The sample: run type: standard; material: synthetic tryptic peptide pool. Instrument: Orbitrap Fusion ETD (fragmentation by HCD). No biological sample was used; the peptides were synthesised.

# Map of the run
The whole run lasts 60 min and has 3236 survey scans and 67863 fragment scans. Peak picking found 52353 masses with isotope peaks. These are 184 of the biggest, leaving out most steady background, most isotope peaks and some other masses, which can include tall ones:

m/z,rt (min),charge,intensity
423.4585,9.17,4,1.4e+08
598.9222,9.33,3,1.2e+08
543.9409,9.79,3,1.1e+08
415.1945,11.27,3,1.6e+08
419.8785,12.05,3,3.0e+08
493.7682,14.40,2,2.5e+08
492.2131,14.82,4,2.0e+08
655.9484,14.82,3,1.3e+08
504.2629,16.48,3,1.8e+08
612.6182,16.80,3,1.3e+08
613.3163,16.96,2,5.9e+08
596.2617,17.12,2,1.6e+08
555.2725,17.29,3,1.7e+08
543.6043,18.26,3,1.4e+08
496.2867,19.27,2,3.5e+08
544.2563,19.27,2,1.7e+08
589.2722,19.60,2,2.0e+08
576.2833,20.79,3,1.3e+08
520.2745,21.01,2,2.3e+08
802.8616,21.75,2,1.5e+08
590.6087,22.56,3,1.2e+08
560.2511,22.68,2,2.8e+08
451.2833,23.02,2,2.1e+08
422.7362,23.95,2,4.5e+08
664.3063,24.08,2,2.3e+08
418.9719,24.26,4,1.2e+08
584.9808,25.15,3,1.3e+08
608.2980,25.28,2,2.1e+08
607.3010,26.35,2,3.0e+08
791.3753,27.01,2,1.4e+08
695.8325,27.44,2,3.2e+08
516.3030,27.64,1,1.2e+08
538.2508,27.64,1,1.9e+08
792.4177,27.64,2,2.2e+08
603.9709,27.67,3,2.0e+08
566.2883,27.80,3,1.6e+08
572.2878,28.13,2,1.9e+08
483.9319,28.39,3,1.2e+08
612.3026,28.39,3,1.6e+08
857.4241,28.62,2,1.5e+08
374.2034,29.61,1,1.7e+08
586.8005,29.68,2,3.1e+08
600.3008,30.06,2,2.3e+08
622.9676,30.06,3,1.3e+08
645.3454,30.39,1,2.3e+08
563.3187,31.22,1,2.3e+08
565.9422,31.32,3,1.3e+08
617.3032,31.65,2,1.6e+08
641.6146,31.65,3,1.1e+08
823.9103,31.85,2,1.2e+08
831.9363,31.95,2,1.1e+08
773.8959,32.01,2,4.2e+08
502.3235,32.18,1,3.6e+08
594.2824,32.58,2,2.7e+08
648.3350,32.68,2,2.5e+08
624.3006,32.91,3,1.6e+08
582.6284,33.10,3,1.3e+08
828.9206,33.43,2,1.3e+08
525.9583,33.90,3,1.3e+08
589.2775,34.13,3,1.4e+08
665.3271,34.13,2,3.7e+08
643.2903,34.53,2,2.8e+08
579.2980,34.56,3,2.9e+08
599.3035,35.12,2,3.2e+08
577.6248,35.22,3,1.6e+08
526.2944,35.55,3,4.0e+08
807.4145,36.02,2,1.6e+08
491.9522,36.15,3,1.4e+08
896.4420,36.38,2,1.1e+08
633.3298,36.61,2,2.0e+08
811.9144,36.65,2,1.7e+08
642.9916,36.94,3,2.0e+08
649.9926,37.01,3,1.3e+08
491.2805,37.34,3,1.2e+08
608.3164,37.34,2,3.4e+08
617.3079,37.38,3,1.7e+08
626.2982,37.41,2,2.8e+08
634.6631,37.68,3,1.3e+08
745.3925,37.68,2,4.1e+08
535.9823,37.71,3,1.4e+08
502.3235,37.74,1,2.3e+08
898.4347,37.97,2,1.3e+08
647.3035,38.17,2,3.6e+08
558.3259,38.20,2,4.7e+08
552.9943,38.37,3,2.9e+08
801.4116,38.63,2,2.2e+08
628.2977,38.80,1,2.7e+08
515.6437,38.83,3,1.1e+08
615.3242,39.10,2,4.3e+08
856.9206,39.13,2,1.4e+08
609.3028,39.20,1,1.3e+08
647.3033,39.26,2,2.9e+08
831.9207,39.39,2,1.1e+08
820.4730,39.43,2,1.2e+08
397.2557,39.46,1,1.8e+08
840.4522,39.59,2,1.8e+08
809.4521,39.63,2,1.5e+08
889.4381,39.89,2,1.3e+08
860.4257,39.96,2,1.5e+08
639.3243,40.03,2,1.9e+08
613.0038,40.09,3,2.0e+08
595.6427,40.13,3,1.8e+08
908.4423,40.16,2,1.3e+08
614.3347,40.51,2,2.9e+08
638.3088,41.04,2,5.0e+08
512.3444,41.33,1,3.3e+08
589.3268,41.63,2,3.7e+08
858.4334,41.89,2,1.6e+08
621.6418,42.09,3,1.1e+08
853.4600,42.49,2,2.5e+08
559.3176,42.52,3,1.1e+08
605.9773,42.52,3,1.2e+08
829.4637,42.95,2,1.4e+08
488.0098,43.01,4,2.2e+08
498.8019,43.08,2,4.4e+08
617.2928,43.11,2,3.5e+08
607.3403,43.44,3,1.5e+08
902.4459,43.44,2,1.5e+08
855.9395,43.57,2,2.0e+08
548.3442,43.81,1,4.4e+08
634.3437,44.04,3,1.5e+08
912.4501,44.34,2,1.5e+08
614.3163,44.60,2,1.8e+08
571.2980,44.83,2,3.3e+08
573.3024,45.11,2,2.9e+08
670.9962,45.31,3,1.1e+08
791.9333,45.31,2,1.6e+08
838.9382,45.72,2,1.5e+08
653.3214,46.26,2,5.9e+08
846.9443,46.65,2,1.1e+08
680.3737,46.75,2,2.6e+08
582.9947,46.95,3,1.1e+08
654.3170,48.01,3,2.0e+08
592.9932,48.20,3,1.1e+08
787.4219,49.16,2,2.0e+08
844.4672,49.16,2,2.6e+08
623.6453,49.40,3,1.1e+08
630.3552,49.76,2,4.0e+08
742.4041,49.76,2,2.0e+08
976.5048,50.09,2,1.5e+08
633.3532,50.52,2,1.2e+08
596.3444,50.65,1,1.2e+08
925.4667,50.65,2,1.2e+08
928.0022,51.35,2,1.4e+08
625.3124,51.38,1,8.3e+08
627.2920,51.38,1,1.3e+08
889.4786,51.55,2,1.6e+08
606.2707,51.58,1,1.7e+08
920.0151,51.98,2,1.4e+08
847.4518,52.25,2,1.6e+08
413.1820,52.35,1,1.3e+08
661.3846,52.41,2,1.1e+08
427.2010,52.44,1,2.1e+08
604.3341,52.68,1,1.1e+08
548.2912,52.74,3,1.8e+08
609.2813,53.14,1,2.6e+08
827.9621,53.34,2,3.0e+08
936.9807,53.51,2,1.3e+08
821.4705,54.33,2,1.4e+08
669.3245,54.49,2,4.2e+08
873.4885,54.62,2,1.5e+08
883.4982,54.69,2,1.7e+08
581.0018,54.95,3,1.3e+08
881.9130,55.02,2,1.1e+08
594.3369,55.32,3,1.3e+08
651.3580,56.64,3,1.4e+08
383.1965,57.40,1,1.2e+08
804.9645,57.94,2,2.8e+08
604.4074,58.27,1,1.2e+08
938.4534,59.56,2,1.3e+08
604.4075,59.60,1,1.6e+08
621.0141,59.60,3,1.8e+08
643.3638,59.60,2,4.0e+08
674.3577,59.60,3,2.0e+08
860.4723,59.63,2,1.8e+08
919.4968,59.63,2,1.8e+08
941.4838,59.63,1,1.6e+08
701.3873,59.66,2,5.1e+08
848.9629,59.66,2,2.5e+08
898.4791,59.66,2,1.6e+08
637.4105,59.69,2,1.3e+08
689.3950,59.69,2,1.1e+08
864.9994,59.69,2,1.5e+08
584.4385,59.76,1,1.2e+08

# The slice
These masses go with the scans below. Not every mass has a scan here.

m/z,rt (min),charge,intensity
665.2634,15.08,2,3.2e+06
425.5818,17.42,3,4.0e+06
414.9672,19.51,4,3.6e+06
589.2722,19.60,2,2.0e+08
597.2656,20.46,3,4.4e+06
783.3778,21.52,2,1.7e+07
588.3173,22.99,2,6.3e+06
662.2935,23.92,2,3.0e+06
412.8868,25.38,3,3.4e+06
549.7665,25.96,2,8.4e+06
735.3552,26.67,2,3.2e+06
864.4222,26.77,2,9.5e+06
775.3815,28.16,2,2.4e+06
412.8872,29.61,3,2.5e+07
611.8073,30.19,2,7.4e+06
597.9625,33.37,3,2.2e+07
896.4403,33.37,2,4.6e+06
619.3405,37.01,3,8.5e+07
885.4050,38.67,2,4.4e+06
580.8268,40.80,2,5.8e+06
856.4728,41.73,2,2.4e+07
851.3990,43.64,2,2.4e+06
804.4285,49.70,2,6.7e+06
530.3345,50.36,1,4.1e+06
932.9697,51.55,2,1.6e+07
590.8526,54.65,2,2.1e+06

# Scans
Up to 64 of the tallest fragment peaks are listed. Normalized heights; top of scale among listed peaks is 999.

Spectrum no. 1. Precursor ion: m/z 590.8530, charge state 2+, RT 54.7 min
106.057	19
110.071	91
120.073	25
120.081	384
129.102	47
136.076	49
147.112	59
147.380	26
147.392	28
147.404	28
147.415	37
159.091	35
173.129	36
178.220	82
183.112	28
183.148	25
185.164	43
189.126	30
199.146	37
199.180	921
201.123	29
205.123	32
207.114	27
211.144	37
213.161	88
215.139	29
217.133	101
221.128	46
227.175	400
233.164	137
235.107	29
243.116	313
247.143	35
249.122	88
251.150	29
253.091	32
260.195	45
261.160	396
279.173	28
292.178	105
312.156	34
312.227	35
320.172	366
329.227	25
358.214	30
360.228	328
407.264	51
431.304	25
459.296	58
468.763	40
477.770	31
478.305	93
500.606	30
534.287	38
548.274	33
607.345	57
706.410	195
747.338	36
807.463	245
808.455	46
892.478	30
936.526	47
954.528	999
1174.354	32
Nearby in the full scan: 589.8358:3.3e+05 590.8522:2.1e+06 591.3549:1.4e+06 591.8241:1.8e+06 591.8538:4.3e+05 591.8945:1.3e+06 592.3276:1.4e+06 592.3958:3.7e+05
What each peak is:
| m/z | ion |
|---|---|
| 147.112 | y1 |
| 260.195 | y2 |
| 407.264 | y3 |
| 478.305 | y4 |
| 607.345 | y5 |
| 706.410 | y6 |
| 807.463 | y7 |
| 954.528 | y8 |
| 477.770 | y8^2 |
| 227.175 | b2 |
| 129.102 | y1-H2O |
| 936.526 | y8-H2O |
| 468.763 | y8-H2O^2 |
| 199.180 | a2 |
| 173.129 | TV-CO internal |
| 183.112 | TV-H2O internal |
| 201.123 | TV internal |
| 221.128 | FT-CO internal |
| 233.164 | IF-CO internal |
| 249.122 | FT internal |
| 261.160 | IF internal |
| 120.081 | imm F |
| 808.455 | y7 13C |
Peptide: IIFTVEAFLK (confidence 99%)

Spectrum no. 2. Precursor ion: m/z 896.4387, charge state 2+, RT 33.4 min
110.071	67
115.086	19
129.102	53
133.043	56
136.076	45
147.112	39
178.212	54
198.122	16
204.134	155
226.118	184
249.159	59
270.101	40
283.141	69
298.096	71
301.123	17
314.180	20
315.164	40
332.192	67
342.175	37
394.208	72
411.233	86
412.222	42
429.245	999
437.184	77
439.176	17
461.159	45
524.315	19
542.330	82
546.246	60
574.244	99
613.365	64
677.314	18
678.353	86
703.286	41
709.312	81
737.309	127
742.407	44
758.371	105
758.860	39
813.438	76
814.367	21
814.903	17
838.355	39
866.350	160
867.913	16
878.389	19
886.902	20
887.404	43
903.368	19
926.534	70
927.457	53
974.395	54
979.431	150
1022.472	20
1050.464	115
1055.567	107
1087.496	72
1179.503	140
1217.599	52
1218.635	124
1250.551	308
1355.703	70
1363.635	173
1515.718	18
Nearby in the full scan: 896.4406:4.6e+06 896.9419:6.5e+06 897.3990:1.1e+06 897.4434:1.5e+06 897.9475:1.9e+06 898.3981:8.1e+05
What each peak is:
| m/z | ion |
|---|---|
| 147.112 | y1 |
| 204.134 | y2 |
| 332.192 | y3 |
| 429.245 | y4 |
| 542.330 | y5 |
| 613.365 | y6 |
| 742.407 | y7 |
| 813.438 | y8 |
| 926.534 | y9 |
| 1055.567 | y10 |
| 1218.635 | y11 |
| 1355.703 | y12 |
| 678.353 | y12^2 |
| 1515.718 | y13 |
| 758.371 | y13^2 |
| 814.903 | y14^2 |
| 437.184 | b3 |
| 574.244 | b4 |
| 737.309 | b5 |
| 866.350 | b6 |
| 979.431 | b7 |
| 1050.464 | b8 |
| 1179.503 | b9 |
| 1250.551 | b10 |
| 1363.635 | b11 |
| 129.102 | y1-H2O |
| 314.180 | y3-H2O |
| 315.164 | y3-NH3 |
| 411.233 | y4-H2O |
| 412.222 | y4-NH3 |
| 814.367 | b14-H2O^2 |
| 249.159 | a2 |
| 546.246 | a4 |
| 709.312 | a5 |
| 838.355 | a6 |
| 1022.472 | a8 |
| 198.122 | PQ-CO internal |
| 226.118 | PQ internal |
| 270.101 | C[Carbamidomethyl]H-CO internal |
| 283.141 | PQG internal |
| 298.096 | C[Carbamidomethyl]H internal |
| 301.123 | HY internal |
| 461.159 | C[Carbamidomethyl]HY internal |
| 110.071 | imm H |
| 133.043 | imm C(cam) |
| 136.076 | imm Y |
| 758.860 | y13^2 13C |
Peptide: YLC[Carbamidomethyl]HYELAEALPQGK (confidence 99%)

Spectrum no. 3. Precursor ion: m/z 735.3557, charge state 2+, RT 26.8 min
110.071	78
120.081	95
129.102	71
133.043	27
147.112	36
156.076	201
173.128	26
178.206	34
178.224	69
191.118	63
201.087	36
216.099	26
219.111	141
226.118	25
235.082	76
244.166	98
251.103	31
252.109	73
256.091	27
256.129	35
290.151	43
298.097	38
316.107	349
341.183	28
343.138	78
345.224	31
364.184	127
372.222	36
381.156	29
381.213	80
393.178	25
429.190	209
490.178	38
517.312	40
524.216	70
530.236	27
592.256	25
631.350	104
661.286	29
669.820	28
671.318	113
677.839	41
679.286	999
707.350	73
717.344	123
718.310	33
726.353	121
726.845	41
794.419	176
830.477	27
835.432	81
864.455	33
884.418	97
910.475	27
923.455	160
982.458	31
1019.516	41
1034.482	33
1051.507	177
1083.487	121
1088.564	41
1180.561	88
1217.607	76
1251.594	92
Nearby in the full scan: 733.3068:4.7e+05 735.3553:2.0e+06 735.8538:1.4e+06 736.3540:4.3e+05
What each peak is:
| m/z | ion |
|---|---|
| 345.224 | y3 |
| 517.312 | y5 |
| 631.350 | y6 |
| 794.419 | y7 |
| 923.455 | y8 |
| 1051.507 | y9 |
| 1180.561 | y10 |
| 1251.594 | y11 |
| 219.111 | b2 |
| 290.151 | b3 |
| 1034.482 | y9-NH3 |
| 530.236 | b5-NH3 |
| 191.118 | a2 |
| 726.353 | parent-H2O^2 |
| 726.845 | parent-NH3^2 |
| 120.081 | imm F |
Peptide: FAAEQEYNATVAR (confidence 99%)

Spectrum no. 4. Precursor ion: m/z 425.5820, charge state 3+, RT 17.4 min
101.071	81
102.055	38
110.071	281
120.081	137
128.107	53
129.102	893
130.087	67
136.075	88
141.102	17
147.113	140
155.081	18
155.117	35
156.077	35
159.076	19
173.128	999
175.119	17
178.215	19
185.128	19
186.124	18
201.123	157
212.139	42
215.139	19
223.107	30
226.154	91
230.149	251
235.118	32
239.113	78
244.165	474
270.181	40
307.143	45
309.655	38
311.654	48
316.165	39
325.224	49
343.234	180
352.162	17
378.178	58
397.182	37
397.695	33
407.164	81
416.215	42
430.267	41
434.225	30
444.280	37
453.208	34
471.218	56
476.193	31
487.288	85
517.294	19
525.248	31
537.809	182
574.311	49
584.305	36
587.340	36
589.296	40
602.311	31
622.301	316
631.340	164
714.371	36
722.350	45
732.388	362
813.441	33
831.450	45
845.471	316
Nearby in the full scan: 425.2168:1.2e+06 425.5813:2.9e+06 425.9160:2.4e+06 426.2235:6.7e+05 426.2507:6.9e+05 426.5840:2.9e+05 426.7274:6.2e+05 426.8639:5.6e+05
What each peak is:
| m/z | ion |
|---|---|
| 147.113 | y1 |
| 244.165 | y2 |
| 343.234 | y3 |
| 517.294 | y5 |
| 574.311 | y6 |
| 631.340 | y7 |
| 732.388 | y8 |
| 487.288 | y10^2 |
| 537.809 | y11^2 |
| 587.340 | y12^2 |
| 201.123 | b2 |
| 430.267 | b4 |
| 845.471 | b9 |
| 129.102 | y1-H2O |
| 130.087 | y1-NH3 |
| 226.154 | y2-H2O |
| 325.224 | y3-H2O |
| 714.371 | y8-H2O |
| 173.128 | a2 |
| 159.076 | TG internal |
| 212.139 | TK-H2O internal |
| 215.139 | IT internal |
| 230.149 | TK internal |
| 444.280 | TKIT internal |
Peptide: TVTKITGGSSVPK (confidence 99%)

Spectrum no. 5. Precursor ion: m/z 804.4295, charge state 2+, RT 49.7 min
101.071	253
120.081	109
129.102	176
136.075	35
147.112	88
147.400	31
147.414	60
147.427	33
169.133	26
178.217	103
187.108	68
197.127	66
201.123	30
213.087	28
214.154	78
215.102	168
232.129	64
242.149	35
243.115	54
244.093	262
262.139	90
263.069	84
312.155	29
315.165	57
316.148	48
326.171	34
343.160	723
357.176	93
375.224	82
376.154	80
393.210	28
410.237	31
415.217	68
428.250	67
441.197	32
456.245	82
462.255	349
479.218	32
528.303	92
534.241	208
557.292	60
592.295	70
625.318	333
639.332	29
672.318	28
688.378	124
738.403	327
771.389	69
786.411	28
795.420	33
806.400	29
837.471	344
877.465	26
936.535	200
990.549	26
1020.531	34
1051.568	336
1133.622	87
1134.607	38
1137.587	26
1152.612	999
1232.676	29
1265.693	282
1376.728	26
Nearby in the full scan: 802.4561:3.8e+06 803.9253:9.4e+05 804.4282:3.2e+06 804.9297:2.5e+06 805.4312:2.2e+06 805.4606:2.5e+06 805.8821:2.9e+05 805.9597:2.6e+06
What each peak is:
| m/z | ion |
|---|---|
| 147.112 | y1 |
| 262.139 | y2 |
| 375.224 | y3 |
| 462.255 | y4 |
| 625.318 | y5 |
| 738.403 | y6 |
| 837.471 | y7 |
| 936.535 | y8 |
| 1051.568 | y9 |
| 1152.612 | y10 |
| 1265.693 | y11 |
| 215.102 | b2 |
| 343.160 | b3 |
| 456.245 | b4 |
| 557.292 | b5 |
| 672.318 | b6 |
| 771.389 | b7 |
| 129.102 | y1-H2O |
| 410.237 | y7-H2O^2 |
| 1134.607 | y10-H2O |
| 1376.728 | y12-NH3 |
| 688.378 | y12-H2O^2 |
| 187.108 | a2 |
| 315.165 | a3 |
| 428.250 | a4 |
| 795.420 | parent-H2O^2 |
| 201.123 | SL internal |
| 214.154 | QI-CO internal |
| 242.149 | QI internal |
| 244.093 | DQ internal |
| 316.148 | TDV internal |
| 357.176 | DQI internal |
| 415.217 | TDVV internal |
| 479.218 | YSLD internal |
| 101.071 | imm Q |
| 136.075 | imm Y |
Peptide: VDQITDVVLYSLDK (confidence 99%)

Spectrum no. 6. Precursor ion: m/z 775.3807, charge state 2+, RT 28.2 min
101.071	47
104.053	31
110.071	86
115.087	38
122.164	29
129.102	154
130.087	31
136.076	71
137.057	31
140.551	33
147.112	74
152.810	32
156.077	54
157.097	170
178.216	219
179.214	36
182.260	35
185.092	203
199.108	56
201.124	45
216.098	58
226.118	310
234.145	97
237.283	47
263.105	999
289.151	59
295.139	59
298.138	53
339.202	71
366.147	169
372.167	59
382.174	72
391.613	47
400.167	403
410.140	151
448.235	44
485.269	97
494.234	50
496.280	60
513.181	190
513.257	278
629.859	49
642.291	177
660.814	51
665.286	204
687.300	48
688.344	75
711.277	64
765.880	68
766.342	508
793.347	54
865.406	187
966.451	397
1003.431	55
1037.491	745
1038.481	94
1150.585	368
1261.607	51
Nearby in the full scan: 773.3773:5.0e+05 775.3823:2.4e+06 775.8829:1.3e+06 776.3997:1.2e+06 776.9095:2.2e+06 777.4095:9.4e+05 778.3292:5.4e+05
What each peak is:
| m/z | ion |
|---|---|
| 147.112 | y1 |
| 234.145 | y2 |
| 494.234 | y4 |
| 665.286 | y6 |
| 766.342 | y7 |
| 865.406 | y8 |
| 966.451 | y9 |
| 1037.491 | y10 |
| 1150.585 | y11 |
| 185.092 | b2 |
| 513.257 | b5 |
| 129.102 | y1-H2O |
| 130.087 | y1-NH3 |
| 1261.607 | y12-NH3 |
| 382.174 | b4-H2O |
| 157.097 | a2 |
| 485.269 | a5 |
| 201.124 | TV internal |
| 216.098 | SQ internal |
| 101.071 | imm Q |
| 104.053 | imm M |
| 1038.481 | y10 13C |
Peptide: SPSQIATVTGNMESK (confidence 99%)

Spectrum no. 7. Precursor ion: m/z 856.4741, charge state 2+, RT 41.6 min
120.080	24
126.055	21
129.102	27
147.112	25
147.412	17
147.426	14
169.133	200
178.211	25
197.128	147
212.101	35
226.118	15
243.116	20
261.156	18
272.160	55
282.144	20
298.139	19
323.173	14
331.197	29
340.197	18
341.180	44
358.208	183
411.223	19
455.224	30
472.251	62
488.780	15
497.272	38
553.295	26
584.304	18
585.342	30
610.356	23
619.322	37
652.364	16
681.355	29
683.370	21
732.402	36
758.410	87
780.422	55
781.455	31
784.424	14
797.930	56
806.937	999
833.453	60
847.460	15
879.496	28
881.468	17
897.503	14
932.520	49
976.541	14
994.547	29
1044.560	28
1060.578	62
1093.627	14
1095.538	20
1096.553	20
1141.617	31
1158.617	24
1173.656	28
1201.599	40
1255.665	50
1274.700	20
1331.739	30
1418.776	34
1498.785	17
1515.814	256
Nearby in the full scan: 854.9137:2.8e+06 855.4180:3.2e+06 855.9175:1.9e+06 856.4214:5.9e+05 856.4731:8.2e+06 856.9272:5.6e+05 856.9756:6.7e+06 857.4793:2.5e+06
What each peak is:
| m/z | ion |
|---|---|
| 147.112 | y1 |
| 261.156 | y2 |
| 358.208 | y3 |
| 472.251 | y4 |
| 619.322 | y5 |
| 732.402 | y6 |
| 833.453 | y7 |
| 932.520 | y8 |
| 1060.578 | y9 |
| 1173.656 | y10 |
| 1274.700 | y11 |
| 1331.739 | y12 |
| 1418.776 | y13 |
| 1515.814 | y14 |
| 758.410 | y14^2 |
| 806.937 | y15^2 |
| 197.128 | b2 |
| 652.364 | b7 |
| 780.422 | b8 |
| 879.496 | b9 |
| 1093.627 | b11 |
| 129.102 | y1-H2O |
| 340.197 | y3-H2O |
| 341.180 | y3-NH3 |
| 455.224 | y4-NH3 |
| 1498.785 | y14-NH3 |
| 797.930 | y15-H2O^2 |
| 169.133 | a2 |
| 847.460 | parent-H2O^2 |
| 212.101 | NP internal |
| 272.160 | GTI internal |
| 282.144 | PPS internal |
| 553.295 | PPSGTI internal |
| 584.304 | PSGTIQ internal |
| 120.080 | imm F |
Peptide: VPPSGTIQVTLFNPNK (confidence 99%)

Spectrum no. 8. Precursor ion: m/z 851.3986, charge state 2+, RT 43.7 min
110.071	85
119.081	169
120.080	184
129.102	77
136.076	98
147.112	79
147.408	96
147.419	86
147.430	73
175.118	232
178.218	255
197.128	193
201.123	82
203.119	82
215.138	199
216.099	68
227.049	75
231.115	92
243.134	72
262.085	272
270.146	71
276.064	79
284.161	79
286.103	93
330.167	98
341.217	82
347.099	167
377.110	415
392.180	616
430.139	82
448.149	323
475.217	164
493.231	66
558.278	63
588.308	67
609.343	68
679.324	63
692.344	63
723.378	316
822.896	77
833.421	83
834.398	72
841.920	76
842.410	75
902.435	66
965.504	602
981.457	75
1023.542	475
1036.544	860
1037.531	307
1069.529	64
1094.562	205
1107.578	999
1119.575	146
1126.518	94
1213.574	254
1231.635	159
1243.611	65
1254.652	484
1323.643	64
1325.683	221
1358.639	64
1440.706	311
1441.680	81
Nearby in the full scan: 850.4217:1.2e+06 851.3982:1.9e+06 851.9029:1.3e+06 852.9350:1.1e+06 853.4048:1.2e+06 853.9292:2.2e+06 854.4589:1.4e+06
What each peak is:
| m/z | ion |
|---|---|
| 175.118 | y1 |
| 723.378 | y6 |
| 965.504 | y8 |
| 1036.544 | y9 |
| 1107.578 | y10 |
| 1254.652 | y11 |
| 1325.683 | y12 |
| 1440.706 | y13 |
| 262.085 | b2 |
| 377.110 | b3 |
| 448.149 | b4 |
| 430.139 | b4-H2O |
| 197.128 | TL-H2O internal |
| 215.138 | TL internal |
| 243.134 | LE internal |
| 276.064 | C[Carbamidomethyl]D internal |
| 347.099 | C[Carbamidomethyl]DA internal |
| 120.080 | imm F |
| 136.076 | imm Y |
| 1037.531 | y9 13C |
Peptide: TC[Carbamidomethyl]DAFAALENGYTLR (confidence 99%)

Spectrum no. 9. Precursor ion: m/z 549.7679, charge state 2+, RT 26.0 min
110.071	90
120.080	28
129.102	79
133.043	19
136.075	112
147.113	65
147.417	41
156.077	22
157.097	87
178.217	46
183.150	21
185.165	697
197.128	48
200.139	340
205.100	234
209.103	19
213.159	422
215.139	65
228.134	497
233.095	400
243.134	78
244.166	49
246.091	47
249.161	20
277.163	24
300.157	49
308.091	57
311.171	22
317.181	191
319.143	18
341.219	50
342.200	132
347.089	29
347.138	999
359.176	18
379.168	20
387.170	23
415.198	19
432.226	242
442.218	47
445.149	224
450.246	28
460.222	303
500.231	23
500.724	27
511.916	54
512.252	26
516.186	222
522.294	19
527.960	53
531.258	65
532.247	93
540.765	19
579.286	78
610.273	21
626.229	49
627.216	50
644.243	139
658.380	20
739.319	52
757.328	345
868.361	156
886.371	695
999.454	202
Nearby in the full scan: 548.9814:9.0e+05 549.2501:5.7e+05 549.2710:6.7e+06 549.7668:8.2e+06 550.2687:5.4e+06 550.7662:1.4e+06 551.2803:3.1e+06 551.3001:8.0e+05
What each peak is:
| m/z | ion |
|---|---|
| 308.091 | y2 |
| 445.149 | y3 |
| 516.186 | y4 |
| 644.243 | y5 |
| 757.328 | y6 |
| 379.168 | y6^2 |
| 886.371 | y7 |
| 999.454 | y8 |
| 500.231 | y8^2 |
| 213.159 | b2 |
| 342.200 | b3 |
| 626.229 | y5-H2O |
| 627.216 | y5-NH3 |
| 739.319 | y6-H2O |
| 868.361 | y7-H2O |
| 185.165 | a2 |
| 540.765 | parent-H2O^2 |
| 209.103 | AH internal |
| 215.139 | LE-CO internal |
| 243.134 | LE internal |
| 450.246 | LQAH internal |
| 110.071 | imm H |
| 133.043 | imm C(cam) |
| 500.724 | y8^2 13C |
Peptide: VLELQAHC[Carbamidomethyl]E (confidence 99%)

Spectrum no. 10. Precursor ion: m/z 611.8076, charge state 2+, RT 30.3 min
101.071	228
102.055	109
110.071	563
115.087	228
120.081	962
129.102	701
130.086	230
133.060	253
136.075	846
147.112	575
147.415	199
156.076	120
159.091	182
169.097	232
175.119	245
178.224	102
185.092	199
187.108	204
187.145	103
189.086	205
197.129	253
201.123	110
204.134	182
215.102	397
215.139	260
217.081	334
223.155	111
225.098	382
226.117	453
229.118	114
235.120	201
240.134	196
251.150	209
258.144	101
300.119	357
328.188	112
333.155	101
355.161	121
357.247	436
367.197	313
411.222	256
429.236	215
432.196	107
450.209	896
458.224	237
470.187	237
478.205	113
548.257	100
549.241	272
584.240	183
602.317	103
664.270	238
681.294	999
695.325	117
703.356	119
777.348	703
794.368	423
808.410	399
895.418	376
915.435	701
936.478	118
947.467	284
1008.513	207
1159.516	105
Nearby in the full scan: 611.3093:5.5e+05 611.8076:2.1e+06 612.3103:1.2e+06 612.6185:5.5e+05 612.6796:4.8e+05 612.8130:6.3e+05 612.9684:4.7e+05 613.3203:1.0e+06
What each peak is:
| m/z | ion |
|---|---|
| 133.060 | y1 |
| 584.240 | y5 |
| 681.294 | y6 |
| 794.368 | y7 |
| 895.418 | y8 |
| 1008.513 | y9 |
| 215.102 | b2 |
| 328.188 | b3 |
| 429.236 | b4 |
| 664.270 | y6-NH3 |
| 777.348 | y7-NH3 |
| 411.222 | b4-H2O |
| 187.108 | a2 |
| 478.205 | PHNE internal |
| 549.241 | PHNEA internal |
| 102.055 | imm E |
| 110.071 | imm H |
Peptide: VDITLPHNEAN (confidence 98%)

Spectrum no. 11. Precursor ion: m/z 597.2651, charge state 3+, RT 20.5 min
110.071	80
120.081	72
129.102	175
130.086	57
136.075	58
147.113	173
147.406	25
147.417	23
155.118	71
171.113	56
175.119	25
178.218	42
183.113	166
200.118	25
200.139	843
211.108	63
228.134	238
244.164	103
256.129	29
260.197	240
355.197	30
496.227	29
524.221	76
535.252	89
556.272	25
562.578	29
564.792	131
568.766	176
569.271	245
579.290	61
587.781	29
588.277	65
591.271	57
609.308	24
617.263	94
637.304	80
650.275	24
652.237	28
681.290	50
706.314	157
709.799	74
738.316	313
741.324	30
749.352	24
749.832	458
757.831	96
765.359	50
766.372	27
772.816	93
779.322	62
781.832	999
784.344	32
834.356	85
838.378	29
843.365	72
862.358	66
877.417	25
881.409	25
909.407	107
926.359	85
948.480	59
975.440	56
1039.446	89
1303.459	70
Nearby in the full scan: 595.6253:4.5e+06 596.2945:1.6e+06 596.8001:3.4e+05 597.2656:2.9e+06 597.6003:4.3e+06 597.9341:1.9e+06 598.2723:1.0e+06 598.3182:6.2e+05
What each peak is:
| m/z | ion |
|---|---|
| 147.113 | y1 |
| 260.197 | y2 |
| 535.252 | y4 |
| 650.275 | y5 |
| 779.322 | y6 |
| 926.359 | y7 |
| 1039.446 | y8 |
| 617.263 | y10^2 |
| 681.290 | y11^2 |
| 709.799 | y12^2 |
| 738.316 | y13^2 |
| 781.832 | y14^2 |
| 838.378 | y15^2 |
| 228.134 | b2 |
| 129.102 | y1-H2O |
| 130.086 | y1-NH3 |
| 862.358 | y7-CH4SO |
| 975.440 | y8-CH4SO |
| 706.314 | y13-CH4SO^2 |
| 749.832 | y14-CH4SO^2 |
| 772.816 | y14-H2O^2 |
| 211.108 | b2-NH3 |
| 200.139 | a2 |
| 110.071 | imm H |
Peptide: NLSGGQGHIM[Oxidation]EDC[Carbamidomethyl]DLK (confidence 99%)

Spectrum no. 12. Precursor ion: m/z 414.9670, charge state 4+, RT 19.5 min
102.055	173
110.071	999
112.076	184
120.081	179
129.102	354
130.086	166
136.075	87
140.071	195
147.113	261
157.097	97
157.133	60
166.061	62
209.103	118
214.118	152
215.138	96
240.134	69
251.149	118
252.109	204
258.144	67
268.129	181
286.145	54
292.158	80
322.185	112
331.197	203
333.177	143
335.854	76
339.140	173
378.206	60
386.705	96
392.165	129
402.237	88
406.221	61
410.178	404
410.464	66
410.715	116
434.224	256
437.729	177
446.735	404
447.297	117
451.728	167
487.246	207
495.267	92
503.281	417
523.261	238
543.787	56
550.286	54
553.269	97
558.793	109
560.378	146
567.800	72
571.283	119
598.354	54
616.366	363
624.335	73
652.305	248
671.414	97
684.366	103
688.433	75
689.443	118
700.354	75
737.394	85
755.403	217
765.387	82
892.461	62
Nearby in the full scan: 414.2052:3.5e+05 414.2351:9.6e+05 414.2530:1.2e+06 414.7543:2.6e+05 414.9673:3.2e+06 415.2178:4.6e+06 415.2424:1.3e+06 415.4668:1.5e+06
What each peak is:
| m/z | ion |
|---|---|
| 755.403 | y7 |
| 378.206 | y7^2 |
| 892.461 | y8 |
| 446.735 | y8^2 |
| 503.281 | y9^2 |
| 335.854 | y9^3 |
| 567.800 | y10^2 |
| 624.335 | y11^2 |
| 252.109 | b2 |
| 339.140 | b3 |
| 410.178 | b4 |
| 523.261 | b5 |
| 652.305 | b6 |
| 765.387 | b7 |
| 451.728 | b8^2 |
| 737.394 | y7-H2O |
| 437.729 | y8-H2O^2 |
| 558.793 | y10-H2O^2 |
| 392.165 | b4-H2O |
| 495.267 | a5 |
| 410.464 | parent-H2O^4 |
| 410.715 | parent-NH3^4 |
| 251.149 | IH internal |
| 322.185 | AIH internal |
| 102.055 | imm E |
| 110.071 | imm H |
Peptide: HNSALEIHKAIHTGE (confidence 95%)

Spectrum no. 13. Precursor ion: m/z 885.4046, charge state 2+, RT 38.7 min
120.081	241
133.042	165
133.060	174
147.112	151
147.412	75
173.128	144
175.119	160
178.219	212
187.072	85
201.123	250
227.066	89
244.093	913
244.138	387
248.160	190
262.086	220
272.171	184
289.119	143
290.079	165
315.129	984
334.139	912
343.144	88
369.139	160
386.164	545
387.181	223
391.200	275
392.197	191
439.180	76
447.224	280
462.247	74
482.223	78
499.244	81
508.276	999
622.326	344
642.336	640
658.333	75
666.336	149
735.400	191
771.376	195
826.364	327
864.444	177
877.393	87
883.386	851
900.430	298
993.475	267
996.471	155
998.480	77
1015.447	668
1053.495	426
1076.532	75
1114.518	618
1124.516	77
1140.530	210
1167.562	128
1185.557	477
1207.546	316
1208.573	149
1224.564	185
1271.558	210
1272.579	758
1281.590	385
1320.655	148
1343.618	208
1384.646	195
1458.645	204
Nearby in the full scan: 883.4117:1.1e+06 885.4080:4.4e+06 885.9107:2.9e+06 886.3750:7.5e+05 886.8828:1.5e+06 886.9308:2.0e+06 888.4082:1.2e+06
What each peak is:
| m/z | ion |
|---|---|
| 147.112 | y1 |
| 248.160 | y2 |
| 508.276 | y4 |
| 622.326 | y5 |
| 735.400 | y6 |
| 864.444 | y7 |
| 993.475 | y8 |
| 1140.530 | y9 |
| 1271.558 | y10 |
| 1384.646 | y11 |
| 244.093 | b2 |
| 315.129 | b3 |
| 386.164 | b4 |
| 499.244 | b5 |
| 1076.532 | y9-CH4SO |
| 1320.655 | y11-CH4SO |
| 227.066 | b2-NH3 |
| 369.139 | b4-NH3 |
| 482.223 | b5-NH3 |
| 1458.645 | b13-CH4SO |
Peptide: DQAALMM[Oxidation]EELNPYTK (confidence 85%); else DQAALM[Oxidation]MEELNPYTK (confidence 15%)

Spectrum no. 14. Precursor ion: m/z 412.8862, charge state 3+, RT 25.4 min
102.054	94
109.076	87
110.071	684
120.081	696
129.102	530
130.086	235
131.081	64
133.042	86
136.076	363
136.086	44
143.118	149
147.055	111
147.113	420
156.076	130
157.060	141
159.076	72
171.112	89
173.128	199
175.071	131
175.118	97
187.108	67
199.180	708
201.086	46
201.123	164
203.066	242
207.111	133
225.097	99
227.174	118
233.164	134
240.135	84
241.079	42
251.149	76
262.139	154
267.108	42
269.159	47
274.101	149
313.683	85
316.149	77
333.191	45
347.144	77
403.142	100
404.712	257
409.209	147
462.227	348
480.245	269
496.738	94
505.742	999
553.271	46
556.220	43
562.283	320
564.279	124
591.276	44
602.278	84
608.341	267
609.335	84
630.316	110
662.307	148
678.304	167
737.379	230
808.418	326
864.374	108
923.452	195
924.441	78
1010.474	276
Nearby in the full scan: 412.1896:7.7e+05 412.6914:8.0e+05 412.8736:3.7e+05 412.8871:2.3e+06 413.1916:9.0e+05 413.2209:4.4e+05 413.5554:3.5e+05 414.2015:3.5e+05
What each peak is:
| m/z | ion |
|---|---|
| 147.113 | y1 |
| 262.139 | y2 |
| 409.209 | y3 |
| 480.245 | y4 |
| 608.341 | y5 |
| 737.379 | y6 |
| 808.418 | y7 |
| 404.712 | y7^2 |
| 923.452 | y8 |
| 462.227 | y8^2 |
| 562.283 | y10^2 |
| 201.123 | b2 |
| 129.102 | y1-H2O |
| 130.086 | y1-NH3 |
| 173.128 | a2 |
| 316.149 | SID internal |
| 102.054 | imm E |
| 120.081 | imm F |
| 609.335 | y5 13C |
| 924.441 | y8 13C |
Peptide: ISIDAEKAFDK (confidence 99%)

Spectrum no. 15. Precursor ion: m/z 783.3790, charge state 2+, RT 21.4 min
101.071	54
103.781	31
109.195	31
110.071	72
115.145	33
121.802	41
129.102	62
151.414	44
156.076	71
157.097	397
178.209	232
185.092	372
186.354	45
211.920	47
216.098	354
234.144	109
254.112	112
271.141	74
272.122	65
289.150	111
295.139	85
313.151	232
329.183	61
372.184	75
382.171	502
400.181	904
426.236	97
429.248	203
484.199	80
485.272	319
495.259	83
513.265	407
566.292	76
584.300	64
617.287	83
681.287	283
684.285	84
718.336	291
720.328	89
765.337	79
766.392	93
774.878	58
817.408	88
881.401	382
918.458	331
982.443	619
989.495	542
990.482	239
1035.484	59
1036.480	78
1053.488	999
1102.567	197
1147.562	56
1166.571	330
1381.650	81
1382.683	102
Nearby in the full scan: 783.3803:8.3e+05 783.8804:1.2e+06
Compared with scan 6, the neutral mass is about 16.00 Da heavier. Recurring here: that scan's b2, b5 and y2. Shifted by that mass: that scan's y6 to 681.287, y8 to 881.401, y9 to 982.443, y10 to 1053.488, y11 to 1166.571.
What each peak is:
| m/z | ion |
|---|---|
| 234.144 | y2 |
| 681.287 | y6 |
| 881.401 | y8 |
| 982.443 | y9 |
| 1053.488 | y10 |
| 1166.571 | y11 |
| 1381.650 | y13 |
| 185.092 | b2 |
| 272.122 | b3 |
| 400.181 | b4 |
| 513.265 | b5 |
| 584.300 | b6 |
| 129.102 | y1-H2O |
| 617.287 | y6-CH4SO |
| 718.336 | y7-CH4SO |
| 817.408 | y8-CH4SO |
| 918.458 | y9-CH4SO |
| 989.495 | y10-CH4SO |
| 1035.484 | y10-H2O |
| 1102.567 | y11-CH4SO |
| 254.112 | b3-H2O |
| 382.171 | b4-H2O |
| 495.259 | b5-H2O |
| 566.292 | b6-H2O |
| 157.097 | a2 |
| 372.184 | a4 |
| 485.272 | a5 |
| 216.098 | SQ internal |
| 295.139 | PSQ-H2O internal |
| 313.151 | PSQ internal |
| 329.183 | SQI internal |
| 426.236 | PSQI internal |
| 101.071 | imm Q |
Peptide: SPSQIATVTGNM[Oxidation]ESK (confidence 99%)

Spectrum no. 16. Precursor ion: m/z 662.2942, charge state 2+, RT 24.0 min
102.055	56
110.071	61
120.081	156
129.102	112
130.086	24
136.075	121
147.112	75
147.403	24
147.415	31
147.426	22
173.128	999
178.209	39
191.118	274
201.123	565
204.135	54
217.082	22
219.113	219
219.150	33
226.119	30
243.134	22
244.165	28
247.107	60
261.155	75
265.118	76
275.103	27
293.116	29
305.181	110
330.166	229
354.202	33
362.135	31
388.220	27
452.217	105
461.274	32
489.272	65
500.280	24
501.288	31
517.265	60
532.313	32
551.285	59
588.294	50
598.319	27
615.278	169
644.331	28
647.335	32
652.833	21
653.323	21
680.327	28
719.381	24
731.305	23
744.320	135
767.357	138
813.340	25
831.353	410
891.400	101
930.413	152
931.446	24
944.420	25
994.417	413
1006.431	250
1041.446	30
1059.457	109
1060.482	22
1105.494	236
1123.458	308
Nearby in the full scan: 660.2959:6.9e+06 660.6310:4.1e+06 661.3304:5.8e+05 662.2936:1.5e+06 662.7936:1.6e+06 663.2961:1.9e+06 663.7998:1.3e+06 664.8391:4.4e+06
What each peak is:
| m/z | ion |
|---|---|
| 147.112 | y1 |
| 204.135 | y2 |
| 305.181 | y3 |
| 452.217 | y4 |
| 615.278 | y5 |
| 744.320 | y6 |
| 831.353 | y7 |
| 994.417 | y8 |
| 1123.458 | y9 |
| 201.123 | b2 |
| 330.166 | b3 |
| 129.102 | y1-H2O |
| 130.086 | y1-NH3 |
| 388.220 | y4-CH4SO |
| 551.285 | y5-CH4SO |
| 680.327 | y6-CH4SO |
| 767.357 | y7-CH4SO |
| 813.340 | y7-H2O |
| 930.413 | y8-CH4SO |
| 1059.457 | y9-CH4SO |
| 173.128 | a2 |
| 217.082 | SE internal |
| 243.134 | LE internal |
| 265.118 | EY-CO internal |
| 275.103 | EY-H2O internal |
| 293.116 | EY internal |
| 102.055 | imm E |
| 136.075 | imm Y |
Peptide: SLEYSEYM[Oxidation]TGK (confidence 99%)

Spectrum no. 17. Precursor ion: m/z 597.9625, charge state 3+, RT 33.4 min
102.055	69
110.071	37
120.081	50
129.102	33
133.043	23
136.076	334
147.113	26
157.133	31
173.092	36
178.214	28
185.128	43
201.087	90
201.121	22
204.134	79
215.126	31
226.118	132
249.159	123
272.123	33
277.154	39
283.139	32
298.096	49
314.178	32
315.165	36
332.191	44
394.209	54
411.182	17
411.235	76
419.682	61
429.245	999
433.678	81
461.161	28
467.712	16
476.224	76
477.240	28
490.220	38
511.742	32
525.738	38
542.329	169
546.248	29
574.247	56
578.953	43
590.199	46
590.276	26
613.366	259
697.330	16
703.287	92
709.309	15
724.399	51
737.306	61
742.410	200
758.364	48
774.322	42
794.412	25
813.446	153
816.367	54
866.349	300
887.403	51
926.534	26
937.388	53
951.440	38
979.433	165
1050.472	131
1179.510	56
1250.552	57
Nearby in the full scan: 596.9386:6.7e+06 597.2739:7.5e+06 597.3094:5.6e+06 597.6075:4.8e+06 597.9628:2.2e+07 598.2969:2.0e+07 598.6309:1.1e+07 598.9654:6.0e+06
Same neutral mass as scan 2, at another charge and at about the same time. Recurring here: scan 2's y3, y4, y5, y6, y7, y8, y9 and y13^2.
What each peak is:
| m/z | ion |
|---|---|
| 147.113 | y1 |
| 204.134 | y2 |
| 332.191 | y3 |
| 429.245 | y4 |
| 215.126 | y4^2 |
| 542.329 | y5 |
| 613.366 | y6 |
| 742.410 | y7 |
| 813.446 | y8 |
| 926.534 | y9 |
| 758.364 | y13^2 |
| 277.154 | b2 |
| 574.247 | b4 |
| 737.306 | b5 |
| 866.349 | b6 |
| 433.678 | b6^2 |
| 979.433 | b7 |
| 490.220 | b7^2 |
| 1050.472 | b8 |
| 525.738 | b8^2 |
| 1179.510 | b9 |
| 1250.552 | b10 |
| 129.102 | y1-H2O |
| 314.178 | y3-H2O |
| 315.165 | y3-NH3 |
| 411.235 | y4-H2O |
| 724.399 | y7-H2O |
| 249.159 | a2 |
| 546.248 | a4 |
| 709.309 | a5 |
| 951.440 | a7 |
| 157.133 | LA-CO internal |
| 173.092 | AE-CO internal |
| 185.128 | LA internal |
| 201.087 | AE internal |
| 226.118 | PQ internal |
| 272.123 | AEA internal |
| 283.139 | PQG internal |
| 298.096 | C[Carbamidomethyl]H internal |
| 411.182 | LC[Carbamidomethyl]H internal |
| 461.161 | C[Carbamidomethyl]HY internal |
| 477.240 | YELA internal |
| 590.199 | C[Carbamidomethyl]HYE internal |
| 102.055 | imm E |
| 110.071 | imm H |
| 133.043 | imm C(cam) |
| 136.076 | imm Y |
Peptide: YLC[Carbamidomethyl]HYELAEALPQGK (confidence 99%)

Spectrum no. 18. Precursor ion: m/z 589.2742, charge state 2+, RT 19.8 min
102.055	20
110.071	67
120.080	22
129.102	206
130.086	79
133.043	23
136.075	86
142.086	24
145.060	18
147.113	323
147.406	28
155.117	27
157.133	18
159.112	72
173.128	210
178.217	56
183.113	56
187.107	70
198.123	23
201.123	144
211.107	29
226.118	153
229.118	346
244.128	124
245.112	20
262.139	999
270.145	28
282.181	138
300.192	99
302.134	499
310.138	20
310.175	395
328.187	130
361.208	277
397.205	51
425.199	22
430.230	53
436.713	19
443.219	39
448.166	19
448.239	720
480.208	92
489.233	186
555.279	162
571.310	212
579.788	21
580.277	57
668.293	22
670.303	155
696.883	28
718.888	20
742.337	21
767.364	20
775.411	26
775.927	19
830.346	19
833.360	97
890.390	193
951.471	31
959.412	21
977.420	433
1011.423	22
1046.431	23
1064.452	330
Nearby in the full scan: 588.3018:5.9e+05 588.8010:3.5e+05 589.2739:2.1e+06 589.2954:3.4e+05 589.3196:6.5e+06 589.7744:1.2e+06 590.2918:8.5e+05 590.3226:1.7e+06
What each peak is: none made
Peptide: unassigned

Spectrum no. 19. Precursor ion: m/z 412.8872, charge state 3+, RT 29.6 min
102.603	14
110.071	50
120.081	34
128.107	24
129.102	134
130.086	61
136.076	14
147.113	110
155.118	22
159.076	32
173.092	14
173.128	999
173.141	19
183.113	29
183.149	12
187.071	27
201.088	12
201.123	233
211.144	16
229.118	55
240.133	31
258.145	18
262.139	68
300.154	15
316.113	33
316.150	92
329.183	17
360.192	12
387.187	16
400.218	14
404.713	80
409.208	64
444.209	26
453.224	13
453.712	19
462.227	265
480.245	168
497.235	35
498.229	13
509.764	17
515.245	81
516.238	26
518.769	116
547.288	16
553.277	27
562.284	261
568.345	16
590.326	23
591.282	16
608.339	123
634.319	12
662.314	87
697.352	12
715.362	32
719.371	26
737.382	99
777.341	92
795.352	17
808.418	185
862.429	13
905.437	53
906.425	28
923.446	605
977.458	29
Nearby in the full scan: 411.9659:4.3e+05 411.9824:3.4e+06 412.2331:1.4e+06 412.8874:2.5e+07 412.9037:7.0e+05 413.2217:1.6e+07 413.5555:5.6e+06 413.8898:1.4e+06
Same precursor as scan 14, but 4 min later. Shared peaks include that scan's y4, y5, y6, y7, y7^2, y8, y8^2 and y10^2.
What each peak is:
| m/z | ion |
|---|---|
| 147.113 | y1 |
| 262.139 | y2 |
| 409.208 | y3 |
| 480.245 | y4 |
| 608.339 | y5 |
| 737.382 | y6 |
| 808.418 | y7 |
| 404.713 | y7^2 |
| 923.446 | y8 |
| 462.227 | y8^2 |
| 518.769 | y9^2 |
| 562.284 | y10^2 |
| 201.123 | b2 |
| 129.102 | y1-H2O |
| 130.086 | y1-NH3 |
| 590.326 | y5-H2O |
| 719.371 | y6-H2O |
| 360.192 | y6-H2O^2 |
| 905.437 | y8-H2O |
| 906.425 | y8-NH3 |
| 453.224 | y8-H2O^2 |
| 453.712 | y8-NH3^2 |
| 509.764 | y9-H2O^2 |
| 553.277 | y10-H2O^2 |
| 183.113 | b2-H2O |
| 173.128 | a2 |
| 159.076 | DA-CO internal |
| 173.092 | AE-CO internal |
| 187.071 | DA internal |
| 201.088 | AE internal |
| 229.118 | ID internal |
| 240.133 | EK-H2O internal |
| 258.145 | EK internal |
| 300.154 | IDA internal |
| 316.113 | DAE internal |
| 316.150 | SID internal |
| 329.183 | AEK internal |
| 387.187 | SIDA internal |
| 400.218 | AEKA internal |
| 444.209 | DAEK internal |
| 120.081 | imm F |
Peptide: ISIDAEKAFDK (confidence 99%)

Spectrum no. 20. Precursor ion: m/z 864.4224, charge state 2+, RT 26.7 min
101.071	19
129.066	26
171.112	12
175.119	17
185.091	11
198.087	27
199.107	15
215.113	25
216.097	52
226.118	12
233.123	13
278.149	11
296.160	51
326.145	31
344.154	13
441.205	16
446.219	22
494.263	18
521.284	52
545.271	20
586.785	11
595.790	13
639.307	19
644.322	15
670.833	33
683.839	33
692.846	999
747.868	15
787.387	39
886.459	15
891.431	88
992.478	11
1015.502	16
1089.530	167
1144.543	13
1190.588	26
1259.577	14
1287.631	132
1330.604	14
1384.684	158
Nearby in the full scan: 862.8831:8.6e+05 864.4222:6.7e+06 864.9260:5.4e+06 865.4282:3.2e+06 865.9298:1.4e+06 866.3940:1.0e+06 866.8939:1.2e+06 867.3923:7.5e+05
What each peak is:
| m/z | ion |
|---|---|
| 175.119 | y1 |
| 521.284 | y4 |
| 891.431 | y8 |
| 446.219 | y8^2 |
| 992.478 | y9 |
| 1089.530 | y10 |
| 545.271 | y10^2 |
| 1190.588 | y11 |
| 595.790 | y11^2 |
| 1287.631 | y12 |
| 644.322 | y12^2 |
| 1384.684 | y13 |
| 692.846 | y13^2 |
| 129.066 | b2 |
| 216.097 | b3 |
| 344.154 | b4 |
| 441.205 | b5 |
| 639.307 | b7 |
| 586.785 | y11-H2O^2 |
| 683.839 | y13-H2O^2 |
| 747.868 | y14-H2O^2 |
| 198.087 | b3-H2O |
| 326.145 | b4-H2O |
| 101.071 | a2 |
| 171.112 | PT-CO internal |
| 199.107 | PT internal |
| 226.118 | QP internal |
| 278.149 | PPT-H2O internal |
| 296.160 | PPT internal |
| 494.263 | PPTPT internal |
Peptide: GASQPPTPTPASDAFQR (confidence 99%)

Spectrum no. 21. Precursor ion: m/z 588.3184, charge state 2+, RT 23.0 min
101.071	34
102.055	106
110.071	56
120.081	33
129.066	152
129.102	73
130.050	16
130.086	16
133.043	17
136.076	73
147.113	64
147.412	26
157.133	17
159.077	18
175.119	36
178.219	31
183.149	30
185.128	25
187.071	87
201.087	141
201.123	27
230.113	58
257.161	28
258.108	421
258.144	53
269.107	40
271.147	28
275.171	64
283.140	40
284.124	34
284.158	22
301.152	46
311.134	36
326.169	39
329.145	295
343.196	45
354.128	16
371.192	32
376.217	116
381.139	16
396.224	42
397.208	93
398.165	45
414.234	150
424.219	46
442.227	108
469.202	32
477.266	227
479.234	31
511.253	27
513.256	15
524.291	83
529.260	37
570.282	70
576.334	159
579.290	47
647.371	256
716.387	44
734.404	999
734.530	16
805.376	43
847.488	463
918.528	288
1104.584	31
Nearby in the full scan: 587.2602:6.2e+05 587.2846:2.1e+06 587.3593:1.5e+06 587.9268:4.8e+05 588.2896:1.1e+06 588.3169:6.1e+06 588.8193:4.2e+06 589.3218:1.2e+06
What each peak is:
| m/z | ion |
|---|---|
| 147.113 | y1 |
| 275.171 | y2 |
| 376.217 | y3 |
| 477.266 | y4 |
| 576.334 | y5 |
| 647.371 | y6 |
| 734.404 | y7 |
| 847.488 | y8 |
| 918.528 | y9 |
| 258.108 | b2 |
| 329.145 | b3 |
| 442.227 | b4 |
| 529.260 | b5 |
| 129.102 | y1-H2O |
| 130.086 | y1-NH3 |
| 257.161 | y2-H2O |
| 258.144 | y2-NH3 |
| 716.387 | y7-H2O |
| 311.134 | b3-H2O |
| 424.219 | b4-H2O |
| 511.253 | b5-H2O |
| 102.055 | a1 |
| 230.113 | a2 |
| 301.152 | a3 |
| 414.234 | a4 |
| 157.133 | AL-CO internal |
| 159.077 | SA internal |
| 185.128 | AL internal |
| 201.123 | LS internal |
| 343.196 | ALSA internal |
| 101.071 | imm Q |
Peptide: EQALSAVTTQK (confidence 99%)

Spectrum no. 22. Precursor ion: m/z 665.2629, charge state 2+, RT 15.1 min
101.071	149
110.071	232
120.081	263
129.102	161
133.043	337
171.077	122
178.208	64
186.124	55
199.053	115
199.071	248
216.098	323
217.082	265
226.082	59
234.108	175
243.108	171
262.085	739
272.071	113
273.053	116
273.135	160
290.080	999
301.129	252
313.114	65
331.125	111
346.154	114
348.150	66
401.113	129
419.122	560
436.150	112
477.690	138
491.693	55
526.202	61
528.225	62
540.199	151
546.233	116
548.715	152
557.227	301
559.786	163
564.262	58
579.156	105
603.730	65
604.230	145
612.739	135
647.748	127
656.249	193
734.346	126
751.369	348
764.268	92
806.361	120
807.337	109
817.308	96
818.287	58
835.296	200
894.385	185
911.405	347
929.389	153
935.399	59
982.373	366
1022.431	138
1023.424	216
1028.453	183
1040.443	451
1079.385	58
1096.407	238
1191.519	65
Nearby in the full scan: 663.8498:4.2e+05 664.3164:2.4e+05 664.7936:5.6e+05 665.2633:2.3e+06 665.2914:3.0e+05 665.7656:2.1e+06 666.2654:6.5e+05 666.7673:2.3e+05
What each peak is:
| m/z | ion |
|---|---|
| 234.108 | y2 |
| 348.150 | y3 |
| 751.369 | y7 |
| 911.405 | y8 |
| 1040.443 | y9 |
| 290.080 | b2 |
| 419.122 | b3 |
| 579.156 | b4 |
| 764.268 | b6 |
| 835.296 | b7 |
| 982.373 | b8 |
| 491.693 | b8^2 |
| 1096.407 | b9 |
| 548.715 | b9^2 |
| 612.739 | b10^2 |
| 216.098 | y2-H2O |
| 217.082 | y2-NH3 |
| 331.125 | y3-NH3 |
| 734.346 | y7-NH3 |
| 894.385 | y8-NH3 |
| 1022.431 | y9-H2O |
| 1023.424 | y9-NH3 |
| 272.071 | b2-H2O |
| 401.113 | b3-H2O |
| 818.287 | b7-NH3 |
| 1079.385 | b9-NH3 |
| 540.199 | b9-NH3^2 |
| 603.730 | b10-H2O^2 |
| 604.230 | b10-NH3^2 |
| 133.043 | a1 |
| 262.085 | a2 |
| 656.249 | parent-H2O^2 |
| 186.124 | GK internal |
| 243.108 | NQ internal |
| 346.154 | C[Carbamidomethyl]GK internal |
| 101.071 | imm Q |
| 120.081 | imm F |
Peptide: C[Carbamidomethyl]EEC[Carbamidomethyl]GKAFNQS (confidence 99%)

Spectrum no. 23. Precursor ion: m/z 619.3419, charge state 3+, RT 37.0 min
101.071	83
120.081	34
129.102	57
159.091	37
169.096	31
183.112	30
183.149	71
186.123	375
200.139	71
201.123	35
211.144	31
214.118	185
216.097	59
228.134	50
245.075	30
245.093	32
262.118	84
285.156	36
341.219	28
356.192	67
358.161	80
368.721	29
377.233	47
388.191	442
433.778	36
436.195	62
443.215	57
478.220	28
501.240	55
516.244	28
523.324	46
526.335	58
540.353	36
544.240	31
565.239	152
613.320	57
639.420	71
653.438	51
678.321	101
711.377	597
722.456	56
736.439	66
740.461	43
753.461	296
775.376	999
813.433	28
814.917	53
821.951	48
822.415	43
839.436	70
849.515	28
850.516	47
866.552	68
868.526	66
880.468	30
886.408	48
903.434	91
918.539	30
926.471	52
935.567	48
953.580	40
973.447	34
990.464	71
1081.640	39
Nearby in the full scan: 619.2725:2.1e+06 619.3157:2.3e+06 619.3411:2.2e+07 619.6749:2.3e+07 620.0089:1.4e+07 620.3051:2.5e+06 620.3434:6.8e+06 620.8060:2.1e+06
What each peak is:
| m/z | ion |
|---|---|
| 436.195 | y3 |
| 565.239 | y4 |
| 678.321 | y5 |
| 775.376 | y6 |
| 388.191 | y6^2 |
| 903.434 | y7 |
| 990.464 | y8 |
| 821.951 | y14^2 |
| 214.118 | b2 |
| 285.156 | b3 |
| 526.335 | b5 |
| 639.420 | b6 |
| 753.461 | b7 |
| 377.233 | b7^2 |
| 866.552 | b8 |
| 433.778 | b8^2 |
| 953.580 | b9 |
| 1081.640 | b10 |
| 501.240 | y4-CH4SO |
| 711.377 | y6-CH4SO |
| 356.192 | y6-CH4SO^2 |
| 839.436 | y7-CH4SO |
| 886.408 | y7-NH3 |
| 443.215 | y7-H2O^2 |
| 926.471 | y8-CH4SO |
| 973.447 | y8-NH3 |
| 813.433 | y14-NH3^2 |
| 736.439 | b7-NH3 |
| 368.721 | b7-NH3^2 |
| 849.515 | b8-NH3 |
| 935.567 | b9-H2O |
| 186.123 | a2 |
| 183.112 | IS-H2O internal |
| 183.149 | PL-CO internal |
| 200.139 | AK internal |
| 201.123 | IS internal |
| 211.144 | PL internal |
| 216.097 | SQ internal |
| 228.134 | LN internal |
| 341.219 | LLN internal |
| 101.071 | imm Q |
Peptide: NVAKLLNISQPLENM[Oxidation]R (confidence 99%)

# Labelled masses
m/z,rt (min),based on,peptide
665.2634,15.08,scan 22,C[Carbamidomethyl]EEC[Carbamidomethyl]GKAFNQS
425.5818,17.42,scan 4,TVTKITGGSSVPK
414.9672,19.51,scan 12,HNSALEIHKAIHTGE
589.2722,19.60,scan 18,unknown
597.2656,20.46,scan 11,NLSGGQGHIM[Oxidation]EDC[Carbamidomethyl]DLK
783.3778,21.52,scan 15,SPSQIATVTGNM[Oxidation]ESK
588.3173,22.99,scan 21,EQALSAVTTQK
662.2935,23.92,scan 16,SLEYSEYM[Oxidation]TGK
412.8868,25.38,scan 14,ISIDAEKAFDK
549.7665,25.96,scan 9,VLELQAHC[Carbamidomethyl]E
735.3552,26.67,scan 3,FAAEQEYNATVAR
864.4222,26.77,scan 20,GASQPPTPTPASDAFQR
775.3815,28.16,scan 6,SPSQIATVTGNMESK
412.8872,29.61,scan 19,ISIDAEKAFDK
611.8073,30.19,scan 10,VDITLPHNEAN
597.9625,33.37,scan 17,YLC[Carbamidomethyl]HYELAEALPQGK
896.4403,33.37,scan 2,YLC[Carbamidomethyl]HYELAEALPQGK
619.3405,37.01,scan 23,NVAKLLNISQPLENM[Oxidation]R
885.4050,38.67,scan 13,DQAALMM[Oxidation]EELNPYTK (site uncertain)
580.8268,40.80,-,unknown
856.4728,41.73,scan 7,VPPSGTIQVTLFNPNK
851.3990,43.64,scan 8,TC[Carbamidomethyl]DAFAALENGYTLR
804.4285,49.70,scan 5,VDQITDVVLYSLDK
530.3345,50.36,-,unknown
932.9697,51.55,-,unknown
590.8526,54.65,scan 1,IIFTVEAFLK